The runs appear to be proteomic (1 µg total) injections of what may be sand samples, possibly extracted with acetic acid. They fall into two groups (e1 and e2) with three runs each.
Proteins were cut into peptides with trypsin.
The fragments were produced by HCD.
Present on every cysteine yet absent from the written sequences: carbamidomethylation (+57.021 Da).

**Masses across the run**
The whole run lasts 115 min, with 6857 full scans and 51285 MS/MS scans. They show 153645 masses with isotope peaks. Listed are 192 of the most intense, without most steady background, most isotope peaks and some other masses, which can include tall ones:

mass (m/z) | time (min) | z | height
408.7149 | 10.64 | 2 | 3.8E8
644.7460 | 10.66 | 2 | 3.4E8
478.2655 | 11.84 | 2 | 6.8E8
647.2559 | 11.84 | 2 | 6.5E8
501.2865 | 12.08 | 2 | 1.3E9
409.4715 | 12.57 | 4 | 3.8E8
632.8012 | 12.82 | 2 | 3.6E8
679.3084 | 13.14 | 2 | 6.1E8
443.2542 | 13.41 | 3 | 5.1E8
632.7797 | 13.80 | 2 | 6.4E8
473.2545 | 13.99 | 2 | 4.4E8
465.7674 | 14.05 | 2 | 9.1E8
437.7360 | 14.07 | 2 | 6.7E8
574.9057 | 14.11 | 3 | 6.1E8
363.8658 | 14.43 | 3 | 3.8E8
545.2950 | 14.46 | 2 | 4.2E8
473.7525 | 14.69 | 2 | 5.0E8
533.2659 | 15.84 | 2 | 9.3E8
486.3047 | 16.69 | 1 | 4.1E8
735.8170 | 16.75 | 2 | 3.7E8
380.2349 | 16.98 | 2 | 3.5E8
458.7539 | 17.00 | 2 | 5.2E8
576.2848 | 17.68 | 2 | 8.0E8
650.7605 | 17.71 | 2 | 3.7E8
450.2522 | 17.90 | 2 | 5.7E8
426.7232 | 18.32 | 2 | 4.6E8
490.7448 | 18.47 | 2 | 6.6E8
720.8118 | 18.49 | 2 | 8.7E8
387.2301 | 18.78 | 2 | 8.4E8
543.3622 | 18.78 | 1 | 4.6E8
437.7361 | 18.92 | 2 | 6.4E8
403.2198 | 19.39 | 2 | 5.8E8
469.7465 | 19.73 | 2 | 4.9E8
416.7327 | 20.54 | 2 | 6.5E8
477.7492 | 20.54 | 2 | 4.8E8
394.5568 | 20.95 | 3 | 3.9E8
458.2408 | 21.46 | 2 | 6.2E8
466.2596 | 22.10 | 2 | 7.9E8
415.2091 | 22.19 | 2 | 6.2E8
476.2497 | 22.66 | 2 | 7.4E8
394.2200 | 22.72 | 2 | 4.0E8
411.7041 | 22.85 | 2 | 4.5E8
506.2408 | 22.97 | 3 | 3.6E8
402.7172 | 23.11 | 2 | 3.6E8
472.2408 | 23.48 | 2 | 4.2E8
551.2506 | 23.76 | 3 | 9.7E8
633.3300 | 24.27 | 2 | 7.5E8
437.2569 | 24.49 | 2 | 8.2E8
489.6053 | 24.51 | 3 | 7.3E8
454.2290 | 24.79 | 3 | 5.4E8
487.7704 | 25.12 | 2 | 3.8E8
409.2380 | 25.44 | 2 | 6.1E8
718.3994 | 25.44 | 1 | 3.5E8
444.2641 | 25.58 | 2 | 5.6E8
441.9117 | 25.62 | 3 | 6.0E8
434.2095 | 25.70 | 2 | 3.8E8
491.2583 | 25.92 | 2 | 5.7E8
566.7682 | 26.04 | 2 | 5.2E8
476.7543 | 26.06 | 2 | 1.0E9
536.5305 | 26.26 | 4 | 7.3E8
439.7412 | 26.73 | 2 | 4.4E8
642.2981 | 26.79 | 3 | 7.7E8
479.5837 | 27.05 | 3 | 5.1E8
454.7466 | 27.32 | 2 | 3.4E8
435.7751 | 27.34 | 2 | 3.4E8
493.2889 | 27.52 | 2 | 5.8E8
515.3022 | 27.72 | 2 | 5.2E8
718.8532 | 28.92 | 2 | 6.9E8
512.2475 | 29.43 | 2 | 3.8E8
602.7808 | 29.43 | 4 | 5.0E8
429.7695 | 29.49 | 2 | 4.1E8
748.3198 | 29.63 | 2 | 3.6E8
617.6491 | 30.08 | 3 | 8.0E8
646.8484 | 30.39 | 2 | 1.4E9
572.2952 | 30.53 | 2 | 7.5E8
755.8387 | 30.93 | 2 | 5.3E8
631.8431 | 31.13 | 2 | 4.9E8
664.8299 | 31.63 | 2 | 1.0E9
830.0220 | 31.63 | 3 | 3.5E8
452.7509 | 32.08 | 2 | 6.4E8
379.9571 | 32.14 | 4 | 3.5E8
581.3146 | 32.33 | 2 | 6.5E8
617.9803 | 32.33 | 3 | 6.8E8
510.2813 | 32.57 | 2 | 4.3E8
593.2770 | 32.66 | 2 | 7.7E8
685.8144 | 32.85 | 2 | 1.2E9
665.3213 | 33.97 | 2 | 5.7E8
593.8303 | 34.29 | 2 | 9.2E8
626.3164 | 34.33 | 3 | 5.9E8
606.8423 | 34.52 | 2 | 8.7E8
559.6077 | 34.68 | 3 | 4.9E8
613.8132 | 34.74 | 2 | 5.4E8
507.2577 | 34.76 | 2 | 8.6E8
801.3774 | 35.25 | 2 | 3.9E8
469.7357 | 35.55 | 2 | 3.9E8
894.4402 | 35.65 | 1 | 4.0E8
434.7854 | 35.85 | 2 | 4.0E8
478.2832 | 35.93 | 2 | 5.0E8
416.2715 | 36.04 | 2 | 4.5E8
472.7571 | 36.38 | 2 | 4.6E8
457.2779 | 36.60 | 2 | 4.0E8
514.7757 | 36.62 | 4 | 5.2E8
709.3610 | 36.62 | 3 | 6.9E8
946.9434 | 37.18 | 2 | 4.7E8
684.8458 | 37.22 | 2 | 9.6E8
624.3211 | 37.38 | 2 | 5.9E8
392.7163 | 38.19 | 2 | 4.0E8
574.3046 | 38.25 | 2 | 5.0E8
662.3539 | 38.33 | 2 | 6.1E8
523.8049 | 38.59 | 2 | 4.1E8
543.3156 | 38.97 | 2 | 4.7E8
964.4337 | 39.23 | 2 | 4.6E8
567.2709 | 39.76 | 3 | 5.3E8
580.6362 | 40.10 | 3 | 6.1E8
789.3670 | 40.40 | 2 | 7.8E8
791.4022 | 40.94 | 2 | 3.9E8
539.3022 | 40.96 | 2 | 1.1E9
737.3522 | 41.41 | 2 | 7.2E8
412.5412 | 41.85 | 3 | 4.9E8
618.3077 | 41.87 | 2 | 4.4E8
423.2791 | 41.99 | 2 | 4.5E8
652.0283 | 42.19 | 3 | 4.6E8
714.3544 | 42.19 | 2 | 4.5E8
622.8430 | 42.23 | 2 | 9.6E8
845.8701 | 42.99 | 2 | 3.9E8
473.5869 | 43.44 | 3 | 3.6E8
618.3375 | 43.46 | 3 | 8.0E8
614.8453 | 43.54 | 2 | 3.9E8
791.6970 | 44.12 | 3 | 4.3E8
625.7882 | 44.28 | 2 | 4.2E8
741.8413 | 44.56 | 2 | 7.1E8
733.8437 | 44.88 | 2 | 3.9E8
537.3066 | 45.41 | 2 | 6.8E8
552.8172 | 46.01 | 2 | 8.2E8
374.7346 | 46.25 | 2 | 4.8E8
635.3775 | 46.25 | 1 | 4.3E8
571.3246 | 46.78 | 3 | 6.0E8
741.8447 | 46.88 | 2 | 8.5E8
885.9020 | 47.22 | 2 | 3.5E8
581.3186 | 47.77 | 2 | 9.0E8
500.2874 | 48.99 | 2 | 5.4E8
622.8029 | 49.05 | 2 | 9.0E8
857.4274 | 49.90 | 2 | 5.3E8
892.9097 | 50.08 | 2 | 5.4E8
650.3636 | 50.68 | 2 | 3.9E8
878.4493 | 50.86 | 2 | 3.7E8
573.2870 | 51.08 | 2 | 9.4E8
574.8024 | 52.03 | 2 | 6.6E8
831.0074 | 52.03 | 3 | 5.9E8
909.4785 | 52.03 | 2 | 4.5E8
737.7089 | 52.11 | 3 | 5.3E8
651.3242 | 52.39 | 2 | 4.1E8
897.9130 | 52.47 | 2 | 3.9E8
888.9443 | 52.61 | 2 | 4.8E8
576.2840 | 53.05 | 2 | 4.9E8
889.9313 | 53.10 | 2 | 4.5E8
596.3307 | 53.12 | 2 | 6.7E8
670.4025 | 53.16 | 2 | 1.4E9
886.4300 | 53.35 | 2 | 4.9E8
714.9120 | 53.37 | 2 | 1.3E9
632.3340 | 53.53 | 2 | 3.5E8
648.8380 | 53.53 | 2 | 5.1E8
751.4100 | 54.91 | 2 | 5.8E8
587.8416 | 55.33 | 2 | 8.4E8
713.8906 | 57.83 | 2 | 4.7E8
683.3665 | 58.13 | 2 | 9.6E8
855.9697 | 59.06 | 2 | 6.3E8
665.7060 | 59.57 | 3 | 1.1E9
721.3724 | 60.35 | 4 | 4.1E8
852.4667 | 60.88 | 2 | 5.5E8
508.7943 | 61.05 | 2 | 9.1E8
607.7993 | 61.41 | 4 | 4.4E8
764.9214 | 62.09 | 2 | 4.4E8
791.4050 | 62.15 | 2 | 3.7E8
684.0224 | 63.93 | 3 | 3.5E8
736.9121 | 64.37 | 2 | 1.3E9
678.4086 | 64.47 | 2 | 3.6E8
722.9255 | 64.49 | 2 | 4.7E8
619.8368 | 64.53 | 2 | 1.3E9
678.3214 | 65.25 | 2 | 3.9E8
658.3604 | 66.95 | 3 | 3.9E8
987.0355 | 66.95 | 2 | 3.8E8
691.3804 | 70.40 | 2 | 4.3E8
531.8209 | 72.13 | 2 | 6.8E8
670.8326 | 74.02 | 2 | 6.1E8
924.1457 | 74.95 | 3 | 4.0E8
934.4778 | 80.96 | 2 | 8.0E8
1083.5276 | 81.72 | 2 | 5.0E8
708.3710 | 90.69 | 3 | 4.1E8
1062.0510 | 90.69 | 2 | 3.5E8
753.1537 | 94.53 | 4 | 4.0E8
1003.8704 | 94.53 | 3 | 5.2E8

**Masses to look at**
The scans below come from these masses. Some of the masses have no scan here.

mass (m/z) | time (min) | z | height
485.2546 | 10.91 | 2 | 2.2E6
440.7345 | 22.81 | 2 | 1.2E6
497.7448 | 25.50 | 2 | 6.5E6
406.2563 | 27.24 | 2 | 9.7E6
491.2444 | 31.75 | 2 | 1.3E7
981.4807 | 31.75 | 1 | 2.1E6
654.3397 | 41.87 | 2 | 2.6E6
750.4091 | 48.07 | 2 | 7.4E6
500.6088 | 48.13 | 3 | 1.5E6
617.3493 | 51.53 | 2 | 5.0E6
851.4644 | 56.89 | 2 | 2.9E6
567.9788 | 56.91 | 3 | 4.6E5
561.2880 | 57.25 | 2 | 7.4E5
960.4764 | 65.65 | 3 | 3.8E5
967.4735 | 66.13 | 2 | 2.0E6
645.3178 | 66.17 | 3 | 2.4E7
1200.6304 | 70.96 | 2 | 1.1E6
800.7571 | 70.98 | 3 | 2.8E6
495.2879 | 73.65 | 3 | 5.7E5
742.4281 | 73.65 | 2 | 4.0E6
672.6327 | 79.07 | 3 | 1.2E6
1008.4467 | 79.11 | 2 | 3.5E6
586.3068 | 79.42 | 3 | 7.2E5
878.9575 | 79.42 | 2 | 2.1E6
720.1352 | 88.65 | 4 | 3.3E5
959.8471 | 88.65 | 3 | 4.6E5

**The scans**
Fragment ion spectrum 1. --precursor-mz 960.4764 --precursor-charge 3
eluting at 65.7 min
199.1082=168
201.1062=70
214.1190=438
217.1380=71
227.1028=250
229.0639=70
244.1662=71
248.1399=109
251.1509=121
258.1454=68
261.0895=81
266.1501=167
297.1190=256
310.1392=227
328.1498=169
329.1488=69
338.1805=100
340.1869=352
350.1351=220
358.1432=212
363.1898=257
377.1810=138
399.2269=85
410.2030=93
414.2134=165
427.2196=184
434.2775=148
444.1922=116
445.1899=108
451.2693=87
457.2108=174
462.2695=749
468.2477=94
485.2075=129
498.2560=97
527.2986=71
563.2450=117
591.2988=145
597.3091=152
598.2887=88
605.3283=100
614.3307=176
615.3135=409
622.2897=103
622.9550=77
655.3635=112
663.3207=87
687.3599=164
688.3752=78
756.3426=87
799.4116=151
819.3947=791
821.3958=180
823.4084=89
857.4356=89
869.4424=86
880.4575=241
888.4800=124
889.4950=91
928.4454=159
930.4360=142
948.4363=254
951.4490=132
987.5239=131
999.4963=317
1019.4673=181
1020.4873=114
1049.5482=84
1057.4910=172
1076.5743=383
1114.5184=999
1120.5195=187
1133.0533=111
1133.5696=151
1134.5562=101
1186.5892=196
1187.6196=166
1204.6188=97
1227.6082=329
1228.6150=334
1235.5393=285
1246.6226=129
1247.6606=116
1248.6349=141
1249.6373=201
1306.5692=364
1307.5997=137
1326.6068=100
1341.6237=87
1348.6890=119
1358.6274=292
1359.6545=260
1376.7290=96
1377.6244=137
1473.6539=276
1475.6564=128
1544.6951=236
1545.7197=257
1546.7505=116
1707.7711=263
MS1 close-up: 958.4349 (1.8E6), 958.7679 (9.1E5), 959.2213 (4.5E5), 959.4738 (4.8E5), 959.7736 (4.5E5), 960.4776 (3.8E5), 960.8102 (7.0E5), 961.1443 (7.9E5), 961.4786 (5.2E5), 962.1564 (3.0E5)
Proposed peptides:
  QFPELPPAPVPTEVAADTAEPMEVSEK: 0.90
Fragment annotation: y7 819.39, int. PPAPV 462.27, b5 615.31, b10 1076.57, y12 1306.57, int. PEL 340.19, y11 1235.54, y3 363.19, y8 948.44, b8 880.46, int. PTE-H2O 310.14, int. EPM 358.14, y10 1120.52, int. VPTE 427.22, y9 1019.47, int. PMEV 457.21, int. PTE 328.15, int. PPA 266.15, b5-H2O 597.31, y5 591.30, y8-H2O 930.44, y13 1377.62, b4-NH3 485.21, y22 2+ 1133.05, a2 248.14, int. EVSE 445.19, int. PELPPA 605.33, int. PTEVA 498.26, y7 2+ 410.20, b5-NH3 598.29, y2-H2O 258.15
Another precursor seems to contribute: NVYADMLGEENAYLYR (2+, m/z 960.95): b2 214.12, y2 338.18, b3 377.18, y3 451.27, b5 563.25, y4 614.33, y6 799.41, y8 1057.49, y9 1114.52, y10 1227.61, y14 1707.77

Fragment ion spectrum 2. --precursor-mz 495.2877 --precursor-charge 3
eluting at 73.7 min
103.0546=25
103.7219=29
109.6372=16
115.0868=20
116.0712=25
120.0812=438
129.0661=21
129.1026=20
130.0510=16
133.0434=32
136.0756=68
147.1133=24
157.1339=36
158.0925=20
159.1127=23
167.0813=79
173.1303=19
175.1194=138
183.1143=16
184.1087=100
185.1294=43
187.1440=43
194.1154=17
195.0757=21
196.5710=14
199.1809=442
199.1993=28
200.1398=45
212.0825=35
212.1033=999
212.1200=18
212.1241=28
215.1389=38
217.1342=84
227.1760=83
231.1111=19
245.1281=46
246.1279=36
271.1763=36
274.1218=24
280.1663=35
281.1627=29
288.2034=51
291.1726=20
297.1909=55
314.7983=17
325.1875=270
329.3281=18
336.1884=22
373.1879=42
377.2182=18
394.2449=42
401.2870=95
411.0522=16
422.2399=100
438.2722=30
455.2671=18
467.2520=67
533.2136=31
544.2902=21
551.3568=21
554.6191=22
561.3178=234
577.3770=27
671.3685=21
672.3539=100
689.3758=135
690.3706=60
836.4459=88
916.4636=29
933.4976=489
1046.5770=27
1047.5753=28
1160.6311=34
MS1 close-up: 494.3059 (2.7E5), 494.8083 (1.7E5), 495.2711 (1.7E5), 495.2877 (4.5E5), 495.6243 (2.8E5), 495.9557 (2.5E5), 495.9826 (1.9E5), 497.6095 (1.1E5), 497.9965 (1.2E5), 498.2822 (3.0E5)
Proposed peptides:
  LIPNIPFQCLLR: 0.99
Fragment annotation: int. PN 212.10, y7 933.50, a2 199.18, immonium F 120.08, int. IPN 325.19, y4 561.32, y1 175.12, y5 689.38, y5-NH3 672.35, int. PN-CO 184.11, int. PNIP 422.24, y3 401.29, y6 836.45, int. PF-CO 217.13, b2 227.18, y7 2+ 467.25, y2 288.20, int. PF 245.13, int. PFQ 373.19, int. CL-CO 246.13, y2-NH3 271.18, y9 1160.63, immonium C(cam) 133.04, b4 438.27, y7-NH3 916.46, y4 2+ 281.16, y8 isotope 1047.58, y8 1046.58, int. CL 274.12, b5 551.36, y4-NH3 544.29, y1-NH3 158.09

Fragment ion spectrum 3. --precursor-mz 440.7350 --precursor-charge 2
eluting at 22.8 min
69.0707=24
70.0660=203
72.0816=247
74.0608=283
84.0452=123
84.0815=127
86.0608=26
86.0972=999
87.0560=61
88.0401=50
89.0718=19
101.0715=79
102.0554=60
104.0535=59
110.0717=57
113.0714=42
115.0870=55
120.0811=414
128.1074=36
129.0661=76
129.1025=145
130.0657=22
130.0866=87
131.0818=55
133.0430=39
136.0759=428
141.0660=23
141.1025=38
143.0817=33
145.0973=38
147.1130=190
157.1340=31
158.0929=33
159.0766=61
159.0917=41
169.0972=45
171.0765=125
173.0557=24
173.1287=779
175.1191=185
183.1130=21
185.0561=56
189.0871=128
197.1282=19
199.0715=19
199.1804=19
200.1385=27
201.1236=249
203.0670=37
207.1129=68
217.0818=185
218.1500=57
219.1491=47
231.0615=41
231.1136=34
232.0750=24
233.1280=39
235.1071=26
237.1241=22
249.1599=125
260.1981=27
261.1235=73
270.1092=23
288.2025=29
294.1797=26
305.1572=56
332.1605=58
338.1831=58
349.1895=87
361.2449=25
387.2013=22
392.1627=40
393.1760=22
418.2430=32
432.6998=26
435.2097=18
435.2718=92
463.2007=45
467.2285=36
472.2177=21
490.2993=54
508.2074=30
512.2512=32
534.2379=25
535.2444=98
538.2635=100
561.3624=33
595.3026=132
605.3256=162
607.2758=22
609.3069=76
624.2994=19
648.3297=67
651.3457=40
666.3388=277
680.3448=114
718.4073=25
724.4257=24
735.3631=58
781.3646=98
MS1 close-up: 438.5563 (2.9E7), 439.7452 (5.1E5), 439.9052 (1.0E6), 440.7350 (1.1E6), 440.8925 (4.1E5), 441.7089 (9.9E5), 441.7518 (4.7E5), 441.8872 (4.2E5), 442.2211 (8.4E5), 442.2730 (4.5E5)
Proposed peptides:
  SIAPYMAK: 0.99
Fragment annotation: immonium L/I 86.10, a2 173.13, immonium Y 136.08, b2 201.12, immonium P 70.07, y1 147.11, y1-H2O 129.10, immonium K-NH3 84.08, y6 680.34, y1-NH3 130.09, y3 349.19, y5 609.31, immonium M 104.05, y3-NH3 332.16, y2 218.15, y5 2+ 305.16, int. APYM 463.20, int. PYM 392.16, y4 512.25, y2-H2O 200.14, b2-H2O 183.11
Another precursor seems to contribute: TDACFIR (2+, m/z 441.71): y1 175.12, b2 217.08, y2 288.20, y3 435.27, y4 595.30, y5 666.34, y6 781.36

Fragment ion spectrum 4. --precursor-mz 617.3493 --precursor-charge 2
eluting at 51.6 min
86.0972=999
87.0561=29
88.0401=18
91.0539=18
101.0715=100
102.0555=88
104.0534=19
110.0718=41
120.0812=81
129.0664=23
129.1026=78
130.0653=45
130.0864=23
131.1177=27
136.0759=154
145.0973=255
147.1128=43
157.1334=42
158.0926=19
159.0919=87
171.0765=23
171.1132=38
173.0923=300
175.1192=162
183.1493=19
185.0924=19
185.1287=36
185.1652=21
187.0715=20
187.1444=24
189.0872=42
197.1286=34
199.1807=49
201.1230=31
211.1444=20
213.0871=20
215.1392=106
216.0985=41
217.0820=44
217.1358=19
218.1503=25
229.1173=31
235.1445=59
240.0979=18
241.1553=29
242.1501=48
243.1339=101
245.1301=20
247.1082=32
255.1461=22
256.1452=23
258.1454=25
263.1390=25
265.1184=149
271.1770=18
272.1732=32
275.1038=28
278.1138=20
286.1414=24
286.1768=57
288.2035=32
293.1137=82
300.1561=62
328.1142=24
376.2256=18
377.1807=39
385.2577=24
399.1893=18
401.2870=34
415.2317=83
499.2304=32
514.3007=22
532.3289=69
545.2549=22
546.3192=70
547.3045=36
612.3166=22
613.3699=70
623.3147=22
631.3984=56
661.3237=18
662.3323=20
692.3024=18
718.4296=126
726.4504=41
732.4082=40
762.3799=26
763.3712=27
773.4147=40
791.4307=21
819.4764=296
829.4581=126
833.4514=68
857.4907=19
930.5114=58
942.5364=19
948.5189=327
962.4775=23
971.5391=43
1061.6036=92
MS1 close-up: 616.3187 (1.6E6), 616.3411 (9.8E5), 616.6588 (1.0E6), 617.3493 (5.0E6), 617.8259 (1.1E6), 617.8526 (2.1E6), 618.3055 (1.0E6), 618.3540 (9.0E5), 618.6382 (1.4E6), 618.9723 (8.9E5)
Proposed peptides:
  TAIETSVMLLR: 0.99
Fragment annotation: immonium L/I 86.10, y8 948.52, b2 173.09, y7 819.48, a2 145.10, y1 175.12, y6 718.43, int. IE-CO 215.14, int. IE 243.13, y9 1061.60, immonium E 102.06, y4 532.33, y8-H2O 930.51, b3 286.18, y5 631.40, int. AI-CO 157.13, int. TS 189.09, int. AI 185.13, y3 401.29, y2 288.20, int. TS-H2O 171.08, int. ML 245.13, immonium M 104.05, y1-NH3 158.09, int. ML-CO 217.14, y2-NH3 271.18

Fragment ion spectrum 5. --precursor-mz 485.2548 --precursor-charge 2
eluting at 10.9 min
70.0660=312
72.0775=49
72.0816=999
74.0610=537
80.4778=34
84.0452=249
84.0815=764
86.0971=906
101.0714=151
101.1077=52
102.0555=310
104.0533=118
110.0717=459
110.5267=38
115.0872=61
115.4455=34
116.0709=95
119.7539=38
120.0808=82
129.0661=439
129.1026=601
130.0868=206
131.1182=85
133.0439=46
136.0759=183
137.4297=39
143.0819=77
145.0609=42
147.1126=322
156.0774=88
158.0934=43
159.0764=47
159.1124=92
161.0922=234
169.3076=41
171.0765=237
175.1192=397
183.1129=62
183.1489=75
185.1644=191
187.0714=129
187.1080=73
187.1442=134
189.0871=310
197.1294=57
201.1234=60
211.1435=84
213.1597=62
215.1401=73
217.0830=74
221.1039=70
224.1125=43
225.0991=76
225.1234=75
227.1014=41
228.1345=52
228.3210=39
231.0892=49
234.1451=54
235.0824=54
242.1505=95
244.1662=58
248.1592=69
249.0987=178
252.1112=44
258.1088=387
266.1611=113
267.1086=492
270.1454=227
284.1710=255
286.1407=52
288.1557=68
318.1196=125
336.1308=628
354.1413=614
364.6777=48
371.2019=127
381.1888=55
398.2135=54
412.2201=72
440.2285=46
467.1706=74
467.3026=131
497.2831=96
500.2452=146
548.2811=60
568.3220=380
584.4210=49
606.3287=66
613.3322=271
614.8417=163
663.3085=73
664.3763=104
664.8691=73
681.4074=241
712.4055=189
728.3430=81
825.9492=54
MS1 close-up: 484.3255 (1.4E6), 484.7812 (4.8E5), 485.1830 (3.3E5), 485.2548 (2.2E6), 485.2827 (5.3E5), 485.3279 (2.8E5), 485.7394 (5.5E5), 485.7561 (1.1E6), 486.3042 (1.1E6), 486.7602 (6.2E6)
Proposed peptides: none found

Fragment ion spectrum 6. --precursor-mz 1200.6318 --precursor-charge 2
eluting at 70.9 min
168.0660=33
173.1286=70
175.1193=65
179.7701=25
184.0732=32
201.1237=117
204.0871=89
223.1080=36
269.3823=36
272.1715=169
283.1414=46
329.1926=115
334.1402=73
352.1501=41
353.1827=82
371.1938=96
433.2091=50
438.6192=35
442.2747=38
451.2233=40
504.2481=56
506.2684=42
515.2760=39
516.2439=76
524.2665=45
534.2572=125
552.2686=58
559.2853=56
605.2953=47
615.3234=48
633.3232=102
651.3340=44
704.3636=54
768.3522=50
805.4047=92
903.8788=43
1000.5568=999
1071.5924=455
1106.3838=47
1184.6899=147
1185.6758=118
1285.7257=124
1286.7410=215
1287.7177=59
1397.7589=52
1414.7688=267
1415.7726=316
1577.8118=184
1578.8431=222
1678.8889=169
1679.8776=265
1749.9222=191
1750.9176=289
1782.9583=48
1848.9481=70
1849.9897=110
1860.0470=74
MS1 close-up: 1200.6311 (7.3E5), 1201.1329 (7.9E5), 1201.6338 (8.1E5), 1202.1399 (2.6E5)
Proposed peptides:
  TVTSYVATYETLAPGQYLLGPR: 0.99
Fragment annotation: y9 1000.56, y10 1071.59, y13 isotope 1415.77, y16 isotope 1750.92, y13 1414.77, y16 1749.92, y14 1577.81, y2 272.17, y15 1678.89, y11 1184.69, b5-H2O 534.26, y12 1285.73, b2 201.12, y3 329.19, b6-H2O 633.32, b4-H2O 371.19, b8-H2O 805.40, int. TSY-H2O 334.14, a2 173.13, y1 175.12, b5 552.27, int. PGQYL 559.29, b7-H2O 704.36, y13-NH3 1397.76, int. PGQ 283.14, b6 651.33, int. TSY 352.15, y4 442.27

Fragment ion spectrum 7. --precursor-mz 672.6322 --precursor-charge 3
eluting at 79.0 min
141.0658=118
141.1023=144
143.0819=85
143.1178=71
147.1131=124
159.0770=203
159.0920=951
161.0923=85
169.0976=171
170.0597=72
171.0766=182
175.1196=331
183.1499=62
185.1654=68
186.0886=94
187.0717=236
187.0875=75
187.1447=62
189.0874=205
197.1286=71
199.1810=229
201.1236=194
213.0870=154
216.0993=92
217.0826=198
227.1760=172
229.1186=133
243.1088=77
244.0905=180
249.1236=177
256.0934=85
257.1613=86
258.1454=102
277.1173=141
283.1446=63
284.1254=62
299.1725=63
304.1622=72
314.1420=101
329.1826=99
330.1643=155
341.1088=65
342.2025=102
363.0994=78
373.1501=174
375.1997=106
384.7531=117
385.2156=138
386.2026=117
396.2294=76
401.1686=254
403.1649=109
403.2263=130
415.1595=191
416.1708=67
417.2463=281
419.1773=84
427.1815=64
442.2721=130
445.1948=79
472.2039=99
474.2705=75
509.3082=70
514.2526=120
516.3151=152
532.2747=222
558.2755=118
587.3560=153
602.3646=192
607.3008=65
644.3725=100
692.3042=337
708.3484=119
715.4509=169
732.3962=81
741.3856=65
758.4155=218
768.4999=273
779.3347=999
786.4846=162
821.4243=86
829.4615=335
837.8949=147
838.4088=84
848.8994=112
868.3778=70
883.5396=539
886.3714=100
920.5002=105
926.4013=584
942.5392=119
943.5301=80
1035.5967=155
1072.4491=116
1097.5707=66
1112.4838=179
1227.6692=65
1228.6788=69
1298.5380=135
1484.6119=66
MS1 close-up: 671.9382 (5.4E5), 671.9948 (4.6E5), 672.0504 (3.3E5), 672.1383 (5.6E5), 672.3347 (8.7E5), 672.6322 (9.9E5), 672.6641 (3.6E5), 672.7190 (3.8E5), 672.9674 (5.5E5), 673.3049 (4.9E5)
Proposed peptides:
  STETIWGEWFSCDIER: 0.99
Fragment annotation: y6 779.33, immonium W 159.09, y7 926.40, y5 692.30, y1 175.12, y3 417.25, b4-H2O 401.17, y4 532.27, b2 189.09, b2-H2O 171.08, y8 1112.48, int. WGE 373.15, y10 1298.54, b5-H2O 514.25, a2 161.09, b4 419.18, int. SCD 363.10, y2 304.16, b12 1484.61

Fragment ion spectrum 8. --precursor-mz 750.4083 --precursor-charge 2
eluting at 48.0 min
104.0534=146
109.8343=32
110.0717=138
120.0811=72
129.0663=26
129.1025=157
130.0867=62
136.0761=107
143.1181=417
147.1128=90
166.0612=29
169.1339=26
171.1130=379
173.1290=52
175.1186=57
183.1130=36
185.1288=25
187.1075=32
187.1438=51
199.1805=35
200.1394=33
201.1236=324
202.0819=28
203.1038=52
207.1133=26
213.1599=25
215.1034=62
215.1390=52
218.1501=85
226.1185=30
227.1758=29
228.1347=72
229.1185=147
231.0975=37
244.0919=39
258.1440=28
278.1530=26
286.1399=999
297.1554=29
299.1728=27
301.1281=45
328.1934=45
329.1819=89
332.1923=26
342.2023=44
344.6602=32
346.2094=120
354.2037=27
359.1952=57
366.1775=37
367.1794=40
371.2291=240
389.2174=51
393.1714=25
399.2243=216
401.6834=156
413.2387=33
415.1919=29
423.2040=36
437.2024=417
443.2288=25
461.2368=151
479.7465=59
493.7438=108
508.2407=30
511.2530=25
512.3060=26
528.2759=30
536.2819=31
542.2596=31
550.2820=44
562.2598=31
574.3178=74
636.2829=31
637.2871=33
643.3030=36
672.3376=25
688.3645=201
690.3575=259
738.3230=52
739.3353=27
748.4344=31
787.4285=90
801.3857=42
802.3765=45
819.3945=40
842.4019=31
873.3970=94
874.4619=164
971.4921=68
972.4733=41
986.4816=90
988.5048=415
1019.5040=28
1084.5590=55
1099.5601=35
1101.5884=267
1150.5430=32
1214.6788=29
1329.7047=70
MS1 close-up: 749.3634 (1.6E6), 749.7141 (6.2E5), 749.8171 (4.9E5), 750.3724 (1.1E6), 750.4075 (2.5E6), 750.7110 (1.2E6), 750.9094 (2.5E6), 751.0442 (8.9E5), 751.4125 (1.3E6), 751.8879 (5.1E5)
Proposed peptides:
  AVDIINSVNLDQAK: 0.99
Fragment annotation: b3 286.14, a2 143.12, y9 988.50, b2 171.11, y2-NH3 201.12, y10 1101.59, a4 371.23, b4 399.22, y6 688.36, y8 874.46, y1-H2O 129.10, y4 461.24, int. DI 229.12, y3 346.21, y1 147.11, y7 787.43, y3-NH3 329.18, y2 218.15, y5 574.32, int. IN 228.13, y12 1329.70, y9-NH3 971.49, int. VD 215.10, y1-NH3 130.09, y10-NH3 1084.56, int. DII 342.20, int. DQ 244.09, int. II-CO 199.18, y2-H2O 200.14, int. SV 187.11, int. II 227.18, y11 1214.68, int. NSVN 415.19, a3 258.14, int. NS 202.08, b5 512.31, y4-H2O 443.23

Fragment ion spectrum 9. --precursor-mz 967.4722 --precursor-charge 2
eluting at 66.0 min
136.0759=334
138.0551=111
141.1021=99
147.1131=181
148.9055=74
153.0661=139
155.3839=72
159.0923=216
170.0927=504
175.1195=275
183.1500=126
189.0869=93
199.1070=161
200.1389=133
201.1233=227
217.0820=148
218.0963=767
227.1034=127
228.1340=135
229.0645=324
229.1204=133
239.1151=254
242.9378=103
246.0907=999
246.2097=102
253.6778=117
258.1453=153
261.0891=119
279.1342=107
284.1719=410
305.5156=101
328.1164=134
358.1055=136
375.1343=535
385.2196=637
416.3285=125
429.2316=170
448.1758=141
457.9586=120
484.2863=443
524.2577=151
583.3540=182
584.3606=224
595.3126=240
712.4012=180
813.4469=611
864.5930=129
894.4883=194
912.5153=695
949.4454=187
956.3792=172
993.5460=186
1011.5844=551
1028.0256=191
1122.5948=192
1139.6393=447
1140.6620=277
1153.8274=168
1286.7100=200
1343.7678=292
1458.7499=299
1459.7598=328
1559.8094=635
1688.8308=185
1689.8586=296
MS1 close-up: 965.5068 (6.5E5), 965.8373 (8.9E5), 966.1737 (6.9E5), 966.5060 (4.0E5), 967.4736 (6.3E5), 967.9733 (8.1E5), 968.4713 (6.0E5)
Proposed peptides:
  NMETDGFQVVTEVVTHK: 0.99
Fragment annotation: b2 246.09, a2 218.10, y8 912.52, y3 385.22, y14 1559.81, y7 813.45, y9 1011.58, b3 375.13, y10 1139.64, y4 484.29, y2 284.17, y13 isotope 1459.76, b2-NH3 229.06, y13 1458.75, int. TH 239.12, int. VT 201.12, y11 1286.71, y5 583.35, y1 147.11, y6 712.40, int. VVTE 429.23, int. TD 217.08, b3-NH3 358.11, int. QV 228.13, int. EV 229.12, int. QV-CO 200.14, int. ME 261.09, int. TD-CO 189.09

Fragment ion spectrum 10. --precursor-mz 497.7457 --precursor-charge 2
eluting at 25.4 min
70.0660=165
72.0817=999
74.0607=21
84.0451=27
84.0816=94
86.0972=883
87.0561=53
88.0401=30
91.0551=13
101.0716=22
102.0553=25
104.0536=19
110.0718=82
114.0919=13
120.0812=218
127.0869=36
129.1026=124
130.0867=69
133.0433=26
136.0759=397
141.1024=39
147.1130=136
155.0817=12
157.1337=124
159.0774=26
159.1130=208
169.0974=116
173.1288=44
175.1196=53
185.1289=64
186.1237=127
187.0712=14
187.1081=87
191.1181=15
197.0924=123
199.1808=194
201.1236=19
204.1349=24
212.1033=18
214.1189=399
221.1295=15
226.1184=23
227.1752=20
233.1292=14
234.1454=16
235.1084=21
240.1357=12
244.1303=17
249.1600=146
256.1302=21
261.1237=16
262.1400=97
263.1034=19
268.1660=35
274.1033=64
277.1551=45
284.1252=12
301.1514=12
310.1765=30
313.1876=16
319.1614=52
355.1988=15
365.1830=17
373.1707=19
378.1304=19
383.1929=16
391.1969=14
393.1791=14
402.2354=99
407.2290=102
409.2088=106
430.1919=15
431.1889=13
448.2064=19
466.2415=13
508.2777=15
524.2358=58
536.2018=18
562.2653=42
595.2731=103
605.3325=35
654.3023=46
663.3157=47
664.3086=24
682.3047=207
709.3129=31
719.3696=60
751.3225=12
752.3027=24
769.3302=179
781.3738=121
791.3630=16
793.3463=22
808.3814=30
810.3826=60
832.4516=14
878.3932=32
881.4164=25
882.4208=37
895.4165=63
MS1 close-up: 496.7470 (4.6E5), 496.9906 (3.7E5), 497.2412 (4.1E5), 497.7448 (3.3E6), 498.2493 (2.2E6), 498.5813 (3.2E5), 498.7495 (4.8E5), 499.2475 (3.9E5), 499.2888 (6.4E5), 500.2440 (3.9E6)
Proposed peptides:
  VNVSADFDK: 0.99
Fragment annotation: immonium V 72.08, b2 214.12, immonium F 120.08, y6 682.30, y1 147.11, a2 186.12, y1-H2O 129.10, b2-NH3 197.09, y7 781.37, y3 409.21, y5 595.27, y2 262.14, immonium K-NH3 84.08, y1-NH3 130.09, int. SAD 274.10, y8 895.42, y4 524.24, immonium N 87.06, y8-NH3 878.39, immonium D 88.04, int. DFD 378.13, int. VSAD 373.17, y2-H2O 244.13, b4-NH3 383.19, b3 313.19, y3-H2O 391.20, int. NVS 301.15

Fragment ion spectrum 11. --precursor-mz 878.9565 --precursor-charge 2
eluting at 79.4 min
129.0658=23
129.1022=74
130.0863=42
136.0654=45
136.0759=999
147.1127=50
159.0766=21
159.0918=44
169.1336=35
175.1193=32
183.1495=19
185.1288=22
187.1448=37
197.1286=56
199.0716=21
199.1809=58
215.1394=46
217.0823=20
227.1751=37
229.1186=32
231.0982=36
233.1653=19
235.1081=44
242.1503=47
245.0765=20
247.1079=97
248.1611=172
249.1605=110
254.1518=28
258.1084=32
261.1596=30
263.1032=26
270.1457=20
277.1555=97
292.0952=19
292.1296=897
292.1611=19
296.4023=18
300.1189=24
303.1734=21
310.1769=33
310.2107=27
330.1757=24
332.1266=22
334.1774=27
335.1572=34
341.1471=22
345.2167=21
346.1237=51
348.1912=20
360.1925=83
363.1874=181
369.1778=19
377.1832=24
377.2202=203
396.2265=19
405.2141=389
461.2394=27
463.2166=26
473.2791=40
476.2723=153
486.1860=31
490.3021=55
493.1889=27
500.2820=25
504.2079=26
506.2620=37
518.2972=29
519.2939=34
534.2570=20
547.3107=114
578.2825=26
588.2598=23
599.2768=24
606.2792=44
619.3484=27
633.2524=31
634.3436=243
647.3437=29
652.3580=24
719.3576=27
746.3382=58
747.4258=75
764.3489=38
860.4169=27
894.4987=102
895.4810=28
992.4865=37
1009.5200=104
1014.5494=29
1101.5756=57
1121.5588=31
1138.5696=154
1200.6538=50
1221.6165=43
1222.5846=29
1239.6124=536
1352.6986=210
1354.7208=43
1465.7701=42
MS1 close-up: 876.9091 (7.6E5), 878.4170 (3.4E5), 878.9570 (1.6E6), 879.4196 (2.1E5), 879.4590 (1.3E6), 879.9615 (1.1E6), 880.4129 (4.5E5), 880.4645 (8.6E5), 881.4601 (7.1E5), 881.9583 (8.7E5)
Proposed peptides:
  GAYLITEDFLSAIDTK: 0.99
Fragment annotation: immonium Y 136.08, b3 292.13, y11 1239.61, b4 405.21, y6 634.34, y12 1352.70, a4 377.22, y3 363.19, y2 248.16, y10 1138.57, y4 476.27, y5 547.31, int. YL-CO 249.16, y9 1009.52, y8 894.50, int. YL 277.16, y7 747.43, y1-H2O 129.10, int. LI-CO 199.18, int. IT-H2O 197.13, a5 490.30, int. TED 346.12, y1 147.11, int. IT 215.14, int. AY 235.11, y11-H2O 1221.62, y1-NH3 130.09, y13 1465.77, int. LI 227.18, int. IT-CO 187.14, b9-H2O 992.49, int. TE 231.10, int. ID 229.12, int. FL 261.16, b5 518.30, y11-NH3 1222.58, b6 619.35, int. DF 263.10, int. DFLS 463.22, b5-H2O 500.28, b2 129.07, int. AI 185.13, int. SA 159.08, int. DT-H2O 199.07, int. AYL 348.19, int. ED 245.08, int. DT 217.08, int. FL-CO 233.17

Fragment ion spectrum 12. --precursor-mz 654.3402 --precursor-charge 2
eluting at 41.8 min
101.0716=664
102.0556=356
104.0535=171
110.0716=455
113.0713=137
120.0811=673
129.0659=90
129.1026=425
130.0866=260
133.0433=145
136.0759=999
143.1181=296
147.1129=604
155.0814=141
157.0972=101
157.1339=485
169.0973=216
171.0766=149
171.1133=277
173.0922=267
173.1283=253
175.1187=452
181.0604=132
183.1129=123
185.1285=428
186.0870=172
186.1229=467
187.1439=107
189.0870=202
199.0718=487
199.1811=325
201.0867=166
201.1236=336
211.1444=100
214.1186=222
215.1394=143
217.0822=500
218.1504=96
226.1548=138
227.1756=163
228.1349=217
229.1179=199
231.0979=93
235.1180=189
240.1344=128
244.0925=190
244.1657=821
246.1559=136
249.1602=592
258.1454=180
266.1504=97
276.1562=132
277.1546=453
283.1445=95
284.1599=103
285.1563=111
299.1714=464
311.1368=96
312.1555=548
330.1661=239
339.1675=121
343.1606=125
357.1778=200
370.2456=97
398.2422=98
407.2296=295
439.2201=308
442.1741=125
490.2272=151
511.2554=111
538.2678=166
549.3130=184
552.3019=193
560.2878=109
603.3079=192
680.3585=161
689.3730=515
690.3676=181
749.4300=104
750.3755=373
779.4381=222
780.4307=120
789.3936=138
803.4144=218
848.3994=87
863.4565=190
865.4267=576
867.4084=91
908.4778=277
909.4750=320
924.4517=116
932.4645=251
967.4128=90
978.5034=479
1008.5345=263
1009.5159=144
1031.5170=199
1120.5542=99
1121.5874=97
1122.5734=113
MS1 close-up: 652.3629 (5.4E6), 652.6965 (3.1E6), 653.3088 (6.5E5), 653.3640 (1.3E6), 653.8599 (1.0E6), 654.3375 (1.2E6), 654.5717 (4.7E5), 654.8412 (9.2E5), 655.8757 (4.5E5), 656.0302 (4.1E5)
Proposed peptides:
  ESIIGNGVMYPK: 0.99
Fragment annotation: immonium Y 136.08, y2 244.17, y1 147.11, y8 865.43, b3-H2O 312.16, b2 217.08, b2-H2O 199.07, y9 978.50, y1-H2O 129.10, a1 102.06, y3 407.23, y1-NH3 130.09, b3 330.17, a2 189.09, immonium M 104.05, y4 538.27, y2-H2O 226.15, y6-NH3 2+ 339.17, int. IGN 285.16, int. IIGN 398.24, y8-NH3 848.40

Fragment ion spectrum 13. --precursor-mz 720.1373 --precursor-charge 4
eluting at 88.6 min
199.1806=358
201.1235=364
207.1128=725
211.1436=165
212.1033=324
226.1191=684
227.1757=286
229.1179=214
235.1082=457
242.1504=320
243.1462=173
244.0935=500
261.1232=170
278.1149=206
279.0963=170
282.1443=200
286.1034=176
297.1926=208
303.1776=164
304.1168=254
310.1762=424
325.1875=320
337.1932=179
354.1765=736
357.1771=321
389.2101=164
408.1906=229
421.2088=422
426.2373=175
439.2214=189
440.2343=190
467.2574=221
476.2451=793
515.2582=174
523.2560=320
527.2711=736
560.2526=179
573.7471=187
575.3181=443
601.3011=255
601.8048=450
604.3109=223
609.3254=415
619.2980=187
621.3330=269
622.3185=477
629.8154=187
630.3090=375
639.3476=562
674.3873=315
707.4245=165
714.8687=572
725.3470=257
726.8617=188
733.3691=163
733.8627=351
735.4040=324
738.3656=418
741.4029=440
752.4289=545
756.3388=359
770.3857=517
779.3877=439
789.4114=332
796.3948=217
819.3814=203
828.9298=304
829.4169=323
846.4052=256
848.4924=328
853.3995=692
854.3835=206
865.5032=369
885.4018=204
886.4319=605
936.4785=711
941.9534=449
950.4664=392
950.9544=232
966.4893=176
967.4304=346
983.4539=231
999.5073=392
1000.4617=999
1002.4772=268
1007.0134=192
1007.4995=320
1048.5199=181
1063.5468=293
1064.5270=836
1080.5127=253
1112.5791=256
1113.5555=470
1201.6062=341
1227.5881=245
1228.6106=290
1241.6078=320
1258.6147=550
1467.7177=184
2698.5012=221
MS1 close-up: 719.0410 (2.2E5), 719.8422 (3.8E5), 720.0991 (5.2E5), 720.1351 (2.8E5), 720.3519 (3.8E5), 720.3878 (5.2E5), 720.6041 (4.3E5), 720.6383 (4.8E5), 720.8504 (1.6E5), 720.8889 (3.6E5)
Proposed peptides:
  SAGPINVILLQDVEGIGHQFDVVSVDR: 0.99
Fragment annotation: y9 1064.53, y4 476.25, y8 936.48, int. AGP 226.12, y16 2+ 886.43, y13 2+ 714.87, b7 639.35, y11 1258.61, b8 752.43, y14-H2O 2+ 770.39, b7-NH3 622.32, y17-NH3 2+ 941.95, y5 575.32, y14 2+ 779.39, y17 2+ 950.47, b9 865.50, y10 1201.61, y7 789.41, b9-NH3 848.49, b8-NH3 735.40, int. LQD 357.18, int. PIN 325.19, b6-NH3 523.26, y11-NH3 1241.61, y6 674.39, y15 2+ 828.93, y19 2+ 1063.55, b7-H2O 621.33, y10 2+ 601.30, y18 2+ 1007.01, y11 2+ 629.82, b5 426.24, y3 389.21

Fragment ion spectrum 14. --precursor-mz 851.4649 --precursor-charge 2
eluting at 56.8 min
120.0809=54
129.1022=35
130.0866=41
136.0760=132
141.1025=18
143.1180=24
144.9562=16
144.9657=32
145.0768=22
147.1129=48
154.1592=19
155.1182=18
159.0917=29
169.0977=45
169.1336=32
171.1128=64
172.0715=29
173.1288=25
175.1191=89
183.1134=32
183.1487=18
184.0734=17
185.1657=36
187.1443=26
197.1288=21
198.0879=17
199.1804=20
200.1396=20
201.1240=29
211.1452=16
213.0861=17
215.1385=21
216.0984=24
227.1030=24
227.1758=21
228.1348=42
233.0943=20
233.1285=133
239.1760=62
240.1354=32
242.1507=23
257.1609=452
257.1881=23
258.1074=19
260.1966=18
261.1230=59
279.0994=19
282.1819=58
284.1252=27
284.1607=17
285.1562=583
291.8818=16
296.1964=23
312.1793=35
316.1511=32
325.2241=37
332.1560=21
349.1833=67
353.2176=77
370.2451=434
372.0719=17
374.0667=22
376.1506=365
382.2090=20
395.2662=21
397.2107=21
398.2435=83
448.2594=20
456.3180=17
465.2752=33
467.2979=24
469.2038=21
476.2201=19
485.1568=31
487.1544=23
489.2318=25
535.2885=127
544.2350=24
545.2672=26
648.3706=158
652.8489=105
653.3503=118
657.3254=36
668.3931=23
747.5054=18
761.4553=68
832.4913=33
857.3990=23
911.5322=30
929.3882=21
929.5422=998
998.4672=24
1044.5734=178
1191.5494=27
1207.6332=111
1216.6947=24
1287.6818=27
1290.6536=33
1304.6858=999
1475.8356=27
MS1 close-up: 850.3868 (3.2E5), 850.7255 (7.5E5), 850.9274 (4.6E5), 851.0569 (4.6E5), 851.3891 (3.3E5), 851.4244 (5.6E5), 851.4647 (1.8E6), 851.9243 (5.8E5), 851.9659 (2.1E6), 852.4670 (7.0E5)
Proposed peptides:
  IGGGLPYDPAIISVSSR: 0.99
Fragment annotation: y12 1304.69, y9 929.54, b4 285.16, a4 257.16, a5 370.25, int. PYD 376.15, y10 1044.57, y6 648.37, int. PY-CO 233.13, immonium Y 136.08, y5 535.29, y12 2+ isotope 653.35, y11 1207.63, y12 2+ 652.85, y1 175.12, b5 398.24, y7 761.46, y3 349.18, b2 171.11, int. PY 261.12, int. PAI 282.18, int. PA 169.10, b3 228.13, int. PYDPAI 657.33, y8 832.49, y9 2+ 465.28, int. IS-H2O 183.11, y9-H2O 911.53, int. IS 201.12, int. GGG 172.07, int. DPA 284.13, int. LPYD 489.23, int. IS-CO 173.13, a2 143.12, int. II 227.18, int. PAII 395.27, int. DPAI 397.21, y3-NH3 332.16, a3 200.14, int. II-CO 199.18, int. YD 279.10, int. LP-CO 183.15, int. PA-CO 141.10, int. DP 213.09, int. LP 211.15

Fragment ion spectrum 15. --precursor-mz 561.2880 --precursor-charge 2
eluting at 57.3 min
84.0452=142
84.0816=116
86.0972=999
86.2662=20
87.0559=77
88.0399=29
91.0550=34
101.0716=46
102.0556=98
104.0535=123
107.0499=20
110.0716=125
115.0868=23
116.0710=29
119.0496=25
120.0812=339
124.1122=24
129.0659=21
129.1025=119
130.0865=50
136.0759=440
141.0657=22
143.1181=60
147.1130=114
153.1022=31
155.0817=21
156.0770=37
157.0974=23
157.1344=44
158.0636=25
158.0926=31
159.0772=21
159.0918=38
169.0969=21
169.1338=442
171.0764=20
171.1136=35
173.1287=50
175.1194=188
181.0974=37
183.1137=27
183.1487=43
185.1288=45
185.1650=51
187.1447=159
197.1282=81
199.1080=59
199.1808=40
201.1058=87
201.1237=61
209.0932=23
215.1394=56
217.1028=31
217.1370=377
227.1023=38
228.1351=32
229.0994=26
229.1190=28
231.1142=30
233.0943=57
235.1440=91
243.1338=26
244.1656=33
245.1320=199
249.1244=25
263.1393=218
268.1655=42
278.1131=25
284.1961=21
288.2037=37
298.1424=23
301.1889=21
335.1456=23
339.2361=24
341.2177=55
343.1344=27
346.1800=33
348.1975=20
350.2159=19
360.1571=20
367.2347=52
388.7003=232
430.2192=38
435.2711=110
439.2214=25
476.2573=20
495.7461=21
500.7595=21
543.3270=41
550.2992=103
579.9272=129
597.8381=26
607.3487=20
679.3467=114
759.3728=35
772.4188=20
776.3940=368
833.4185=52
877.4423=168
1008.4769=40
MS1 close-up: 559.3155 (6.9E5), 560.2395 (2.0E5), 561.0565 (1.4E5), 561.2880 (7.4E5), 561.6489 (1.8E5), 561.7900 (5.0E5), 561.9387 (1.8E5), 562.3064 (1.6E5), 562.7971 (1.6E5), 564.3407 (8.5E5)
Proposed peptides:
  LMTPEDFIR: 0.99
Fragment annotation: immonium L/I 86.10, a2 217.14, y6 776.39, immonium F 120.08, y6 2+ 388.70, b2 245.13, y1 175.12, y7 877.44, immonium E-H2O 84.05, immonium M 104.05, y5 679.35, y3 435.27, y4 550.30, immonium E 102.06, int. TP 199.11, int. MT 233.09, y8 1008.48, y7-H2O 2+ 430.22, int. PE 227.10, y2 288.20, int. TP-H2O 181.10, y6-NH3 759.37, int. TP-CO 171.11, b3 346.18, y1-NH3 158.09, immonium D 88.04, y7 2+ 439.22, int. PE-H2O 209.09

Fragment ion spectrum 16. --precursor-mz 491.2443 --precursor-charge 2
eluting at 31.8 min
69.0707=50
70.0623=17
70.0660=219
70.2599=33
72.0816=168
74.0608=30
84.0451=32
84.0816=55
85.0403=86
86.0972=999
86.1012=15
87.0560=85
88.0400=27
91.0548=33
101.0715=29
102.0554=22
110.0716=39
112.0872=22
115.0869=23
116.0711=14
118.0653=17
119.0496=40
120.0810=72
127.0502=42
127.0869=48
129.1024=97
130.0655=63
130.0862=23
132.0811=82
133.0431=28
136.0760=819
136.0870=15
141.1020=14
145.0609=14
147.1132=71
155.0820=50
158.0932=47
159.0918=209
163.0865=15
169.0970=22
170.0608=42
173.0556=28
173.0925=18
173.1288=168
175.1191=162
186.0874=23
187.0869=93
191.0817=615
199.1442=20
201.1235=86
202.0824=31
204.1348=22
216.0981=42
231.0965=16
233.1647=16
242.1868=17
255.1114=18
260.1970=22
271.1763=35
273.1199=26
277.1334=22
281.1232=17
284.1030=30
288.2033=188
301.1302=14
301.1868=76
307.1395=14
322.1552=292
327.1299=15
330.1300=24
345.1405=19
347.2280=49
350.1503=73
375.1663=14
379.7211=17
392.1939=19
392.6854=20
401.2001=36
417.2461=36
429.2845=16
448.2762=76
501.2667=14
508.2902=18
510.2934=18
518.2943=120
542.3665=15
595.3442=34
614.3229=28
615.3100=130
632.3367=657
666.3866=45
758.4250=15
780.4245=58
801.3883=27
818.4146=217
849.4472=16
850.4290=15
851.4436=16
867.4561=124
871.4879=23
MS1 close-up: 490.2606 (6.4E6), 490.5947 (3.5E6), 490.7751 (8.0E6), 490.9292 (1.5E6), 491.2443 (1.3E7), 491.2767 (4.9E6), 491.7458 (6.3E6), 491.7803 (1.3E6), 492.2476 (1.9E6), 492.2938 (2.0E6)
Proposed peptides:
  YWNTELR: 0.99
Fragment annotation: immonium L/I 86.10, immonium Y 136.08, y5 632.34, a2 322.16, y6 818.41, immonium W 159.09, y2 288.20, y1 175.12, y5-NH3 615.31, y4 518.29, immonium N 87.06, b2 350.15, y1-NH3 158.09, int. NT 216.10, y3 417.25, y6-NH3 2+ 401.20, y2-NH3 271.18, immonium E-H2O 84.05, immonium T 74.06, y5-H2O 614.32, y6-NH3 801.39, immonium E 102.06, immonium R-NH3 112.09, int. NTE 345.14, int. TE 231.10, int. NTE-H2O 327.13, int. WN 301.13, y4-NH3 501.27

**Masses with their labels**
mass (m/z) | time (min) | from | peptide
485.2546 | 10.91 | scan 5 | not assigned
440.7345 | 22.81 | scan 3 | SIAPYMAK
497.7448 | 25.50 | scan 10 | VNVSADFDK
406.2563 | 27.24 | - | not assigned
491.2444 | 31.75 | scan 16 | YWNTELR
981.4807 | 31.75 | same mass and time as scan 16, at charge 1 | YWNTELR
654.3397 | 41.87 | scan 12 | ESIIGNGVMYPK
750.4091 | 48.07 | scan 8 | AVDIINSVNLDQAK
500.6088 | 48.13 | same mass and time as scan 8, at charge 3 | AVDIINSVNLDQAK
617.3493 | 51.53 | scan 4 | TAIETSVMLLR
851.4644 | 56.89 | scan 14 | IGGGLPYDPAIISVSSR
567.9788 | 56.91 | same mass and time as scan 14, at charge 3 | IGGGLPYDPAIISVSSR
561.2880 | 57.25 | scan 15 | LMTPEDFIR
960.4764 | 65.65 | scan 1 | QFPELPPAPVPTEVAADTAEPMEVSEK
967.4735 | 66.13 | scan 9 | NMETDGFQVVTEVVTHK
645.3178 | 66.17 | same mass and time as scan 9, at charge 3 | NMETDGFQVVTEVVTHK
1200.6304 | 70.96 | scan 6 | TVTSYVATYETLAPGQYLLGPR
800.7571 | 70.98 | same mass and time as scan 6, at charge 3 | TVTSYVATYETLAPGQYLLGPR
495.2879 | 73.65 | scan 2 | LIPNIPFQCLLR
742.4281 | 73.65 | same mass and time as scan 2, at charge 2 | LIPNIPFQCLLR
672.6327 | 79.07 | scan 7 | STETIWGEWFSCDIER
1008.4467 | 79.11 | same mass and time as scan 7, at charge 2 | STETIWGEWFSCDIER
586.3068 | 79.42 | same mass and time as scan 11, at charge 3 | GAYLITEDFLSAIDTK
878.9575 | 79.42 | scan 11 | GAYLITEDFLSAIDTK
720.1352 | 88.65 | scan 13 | SAGPINVILLQDVEGIGHQFDVVSVDR
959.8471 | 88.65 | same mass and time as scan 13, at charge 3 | SAGPINVILLQDVEGIGHQFDVVSVDR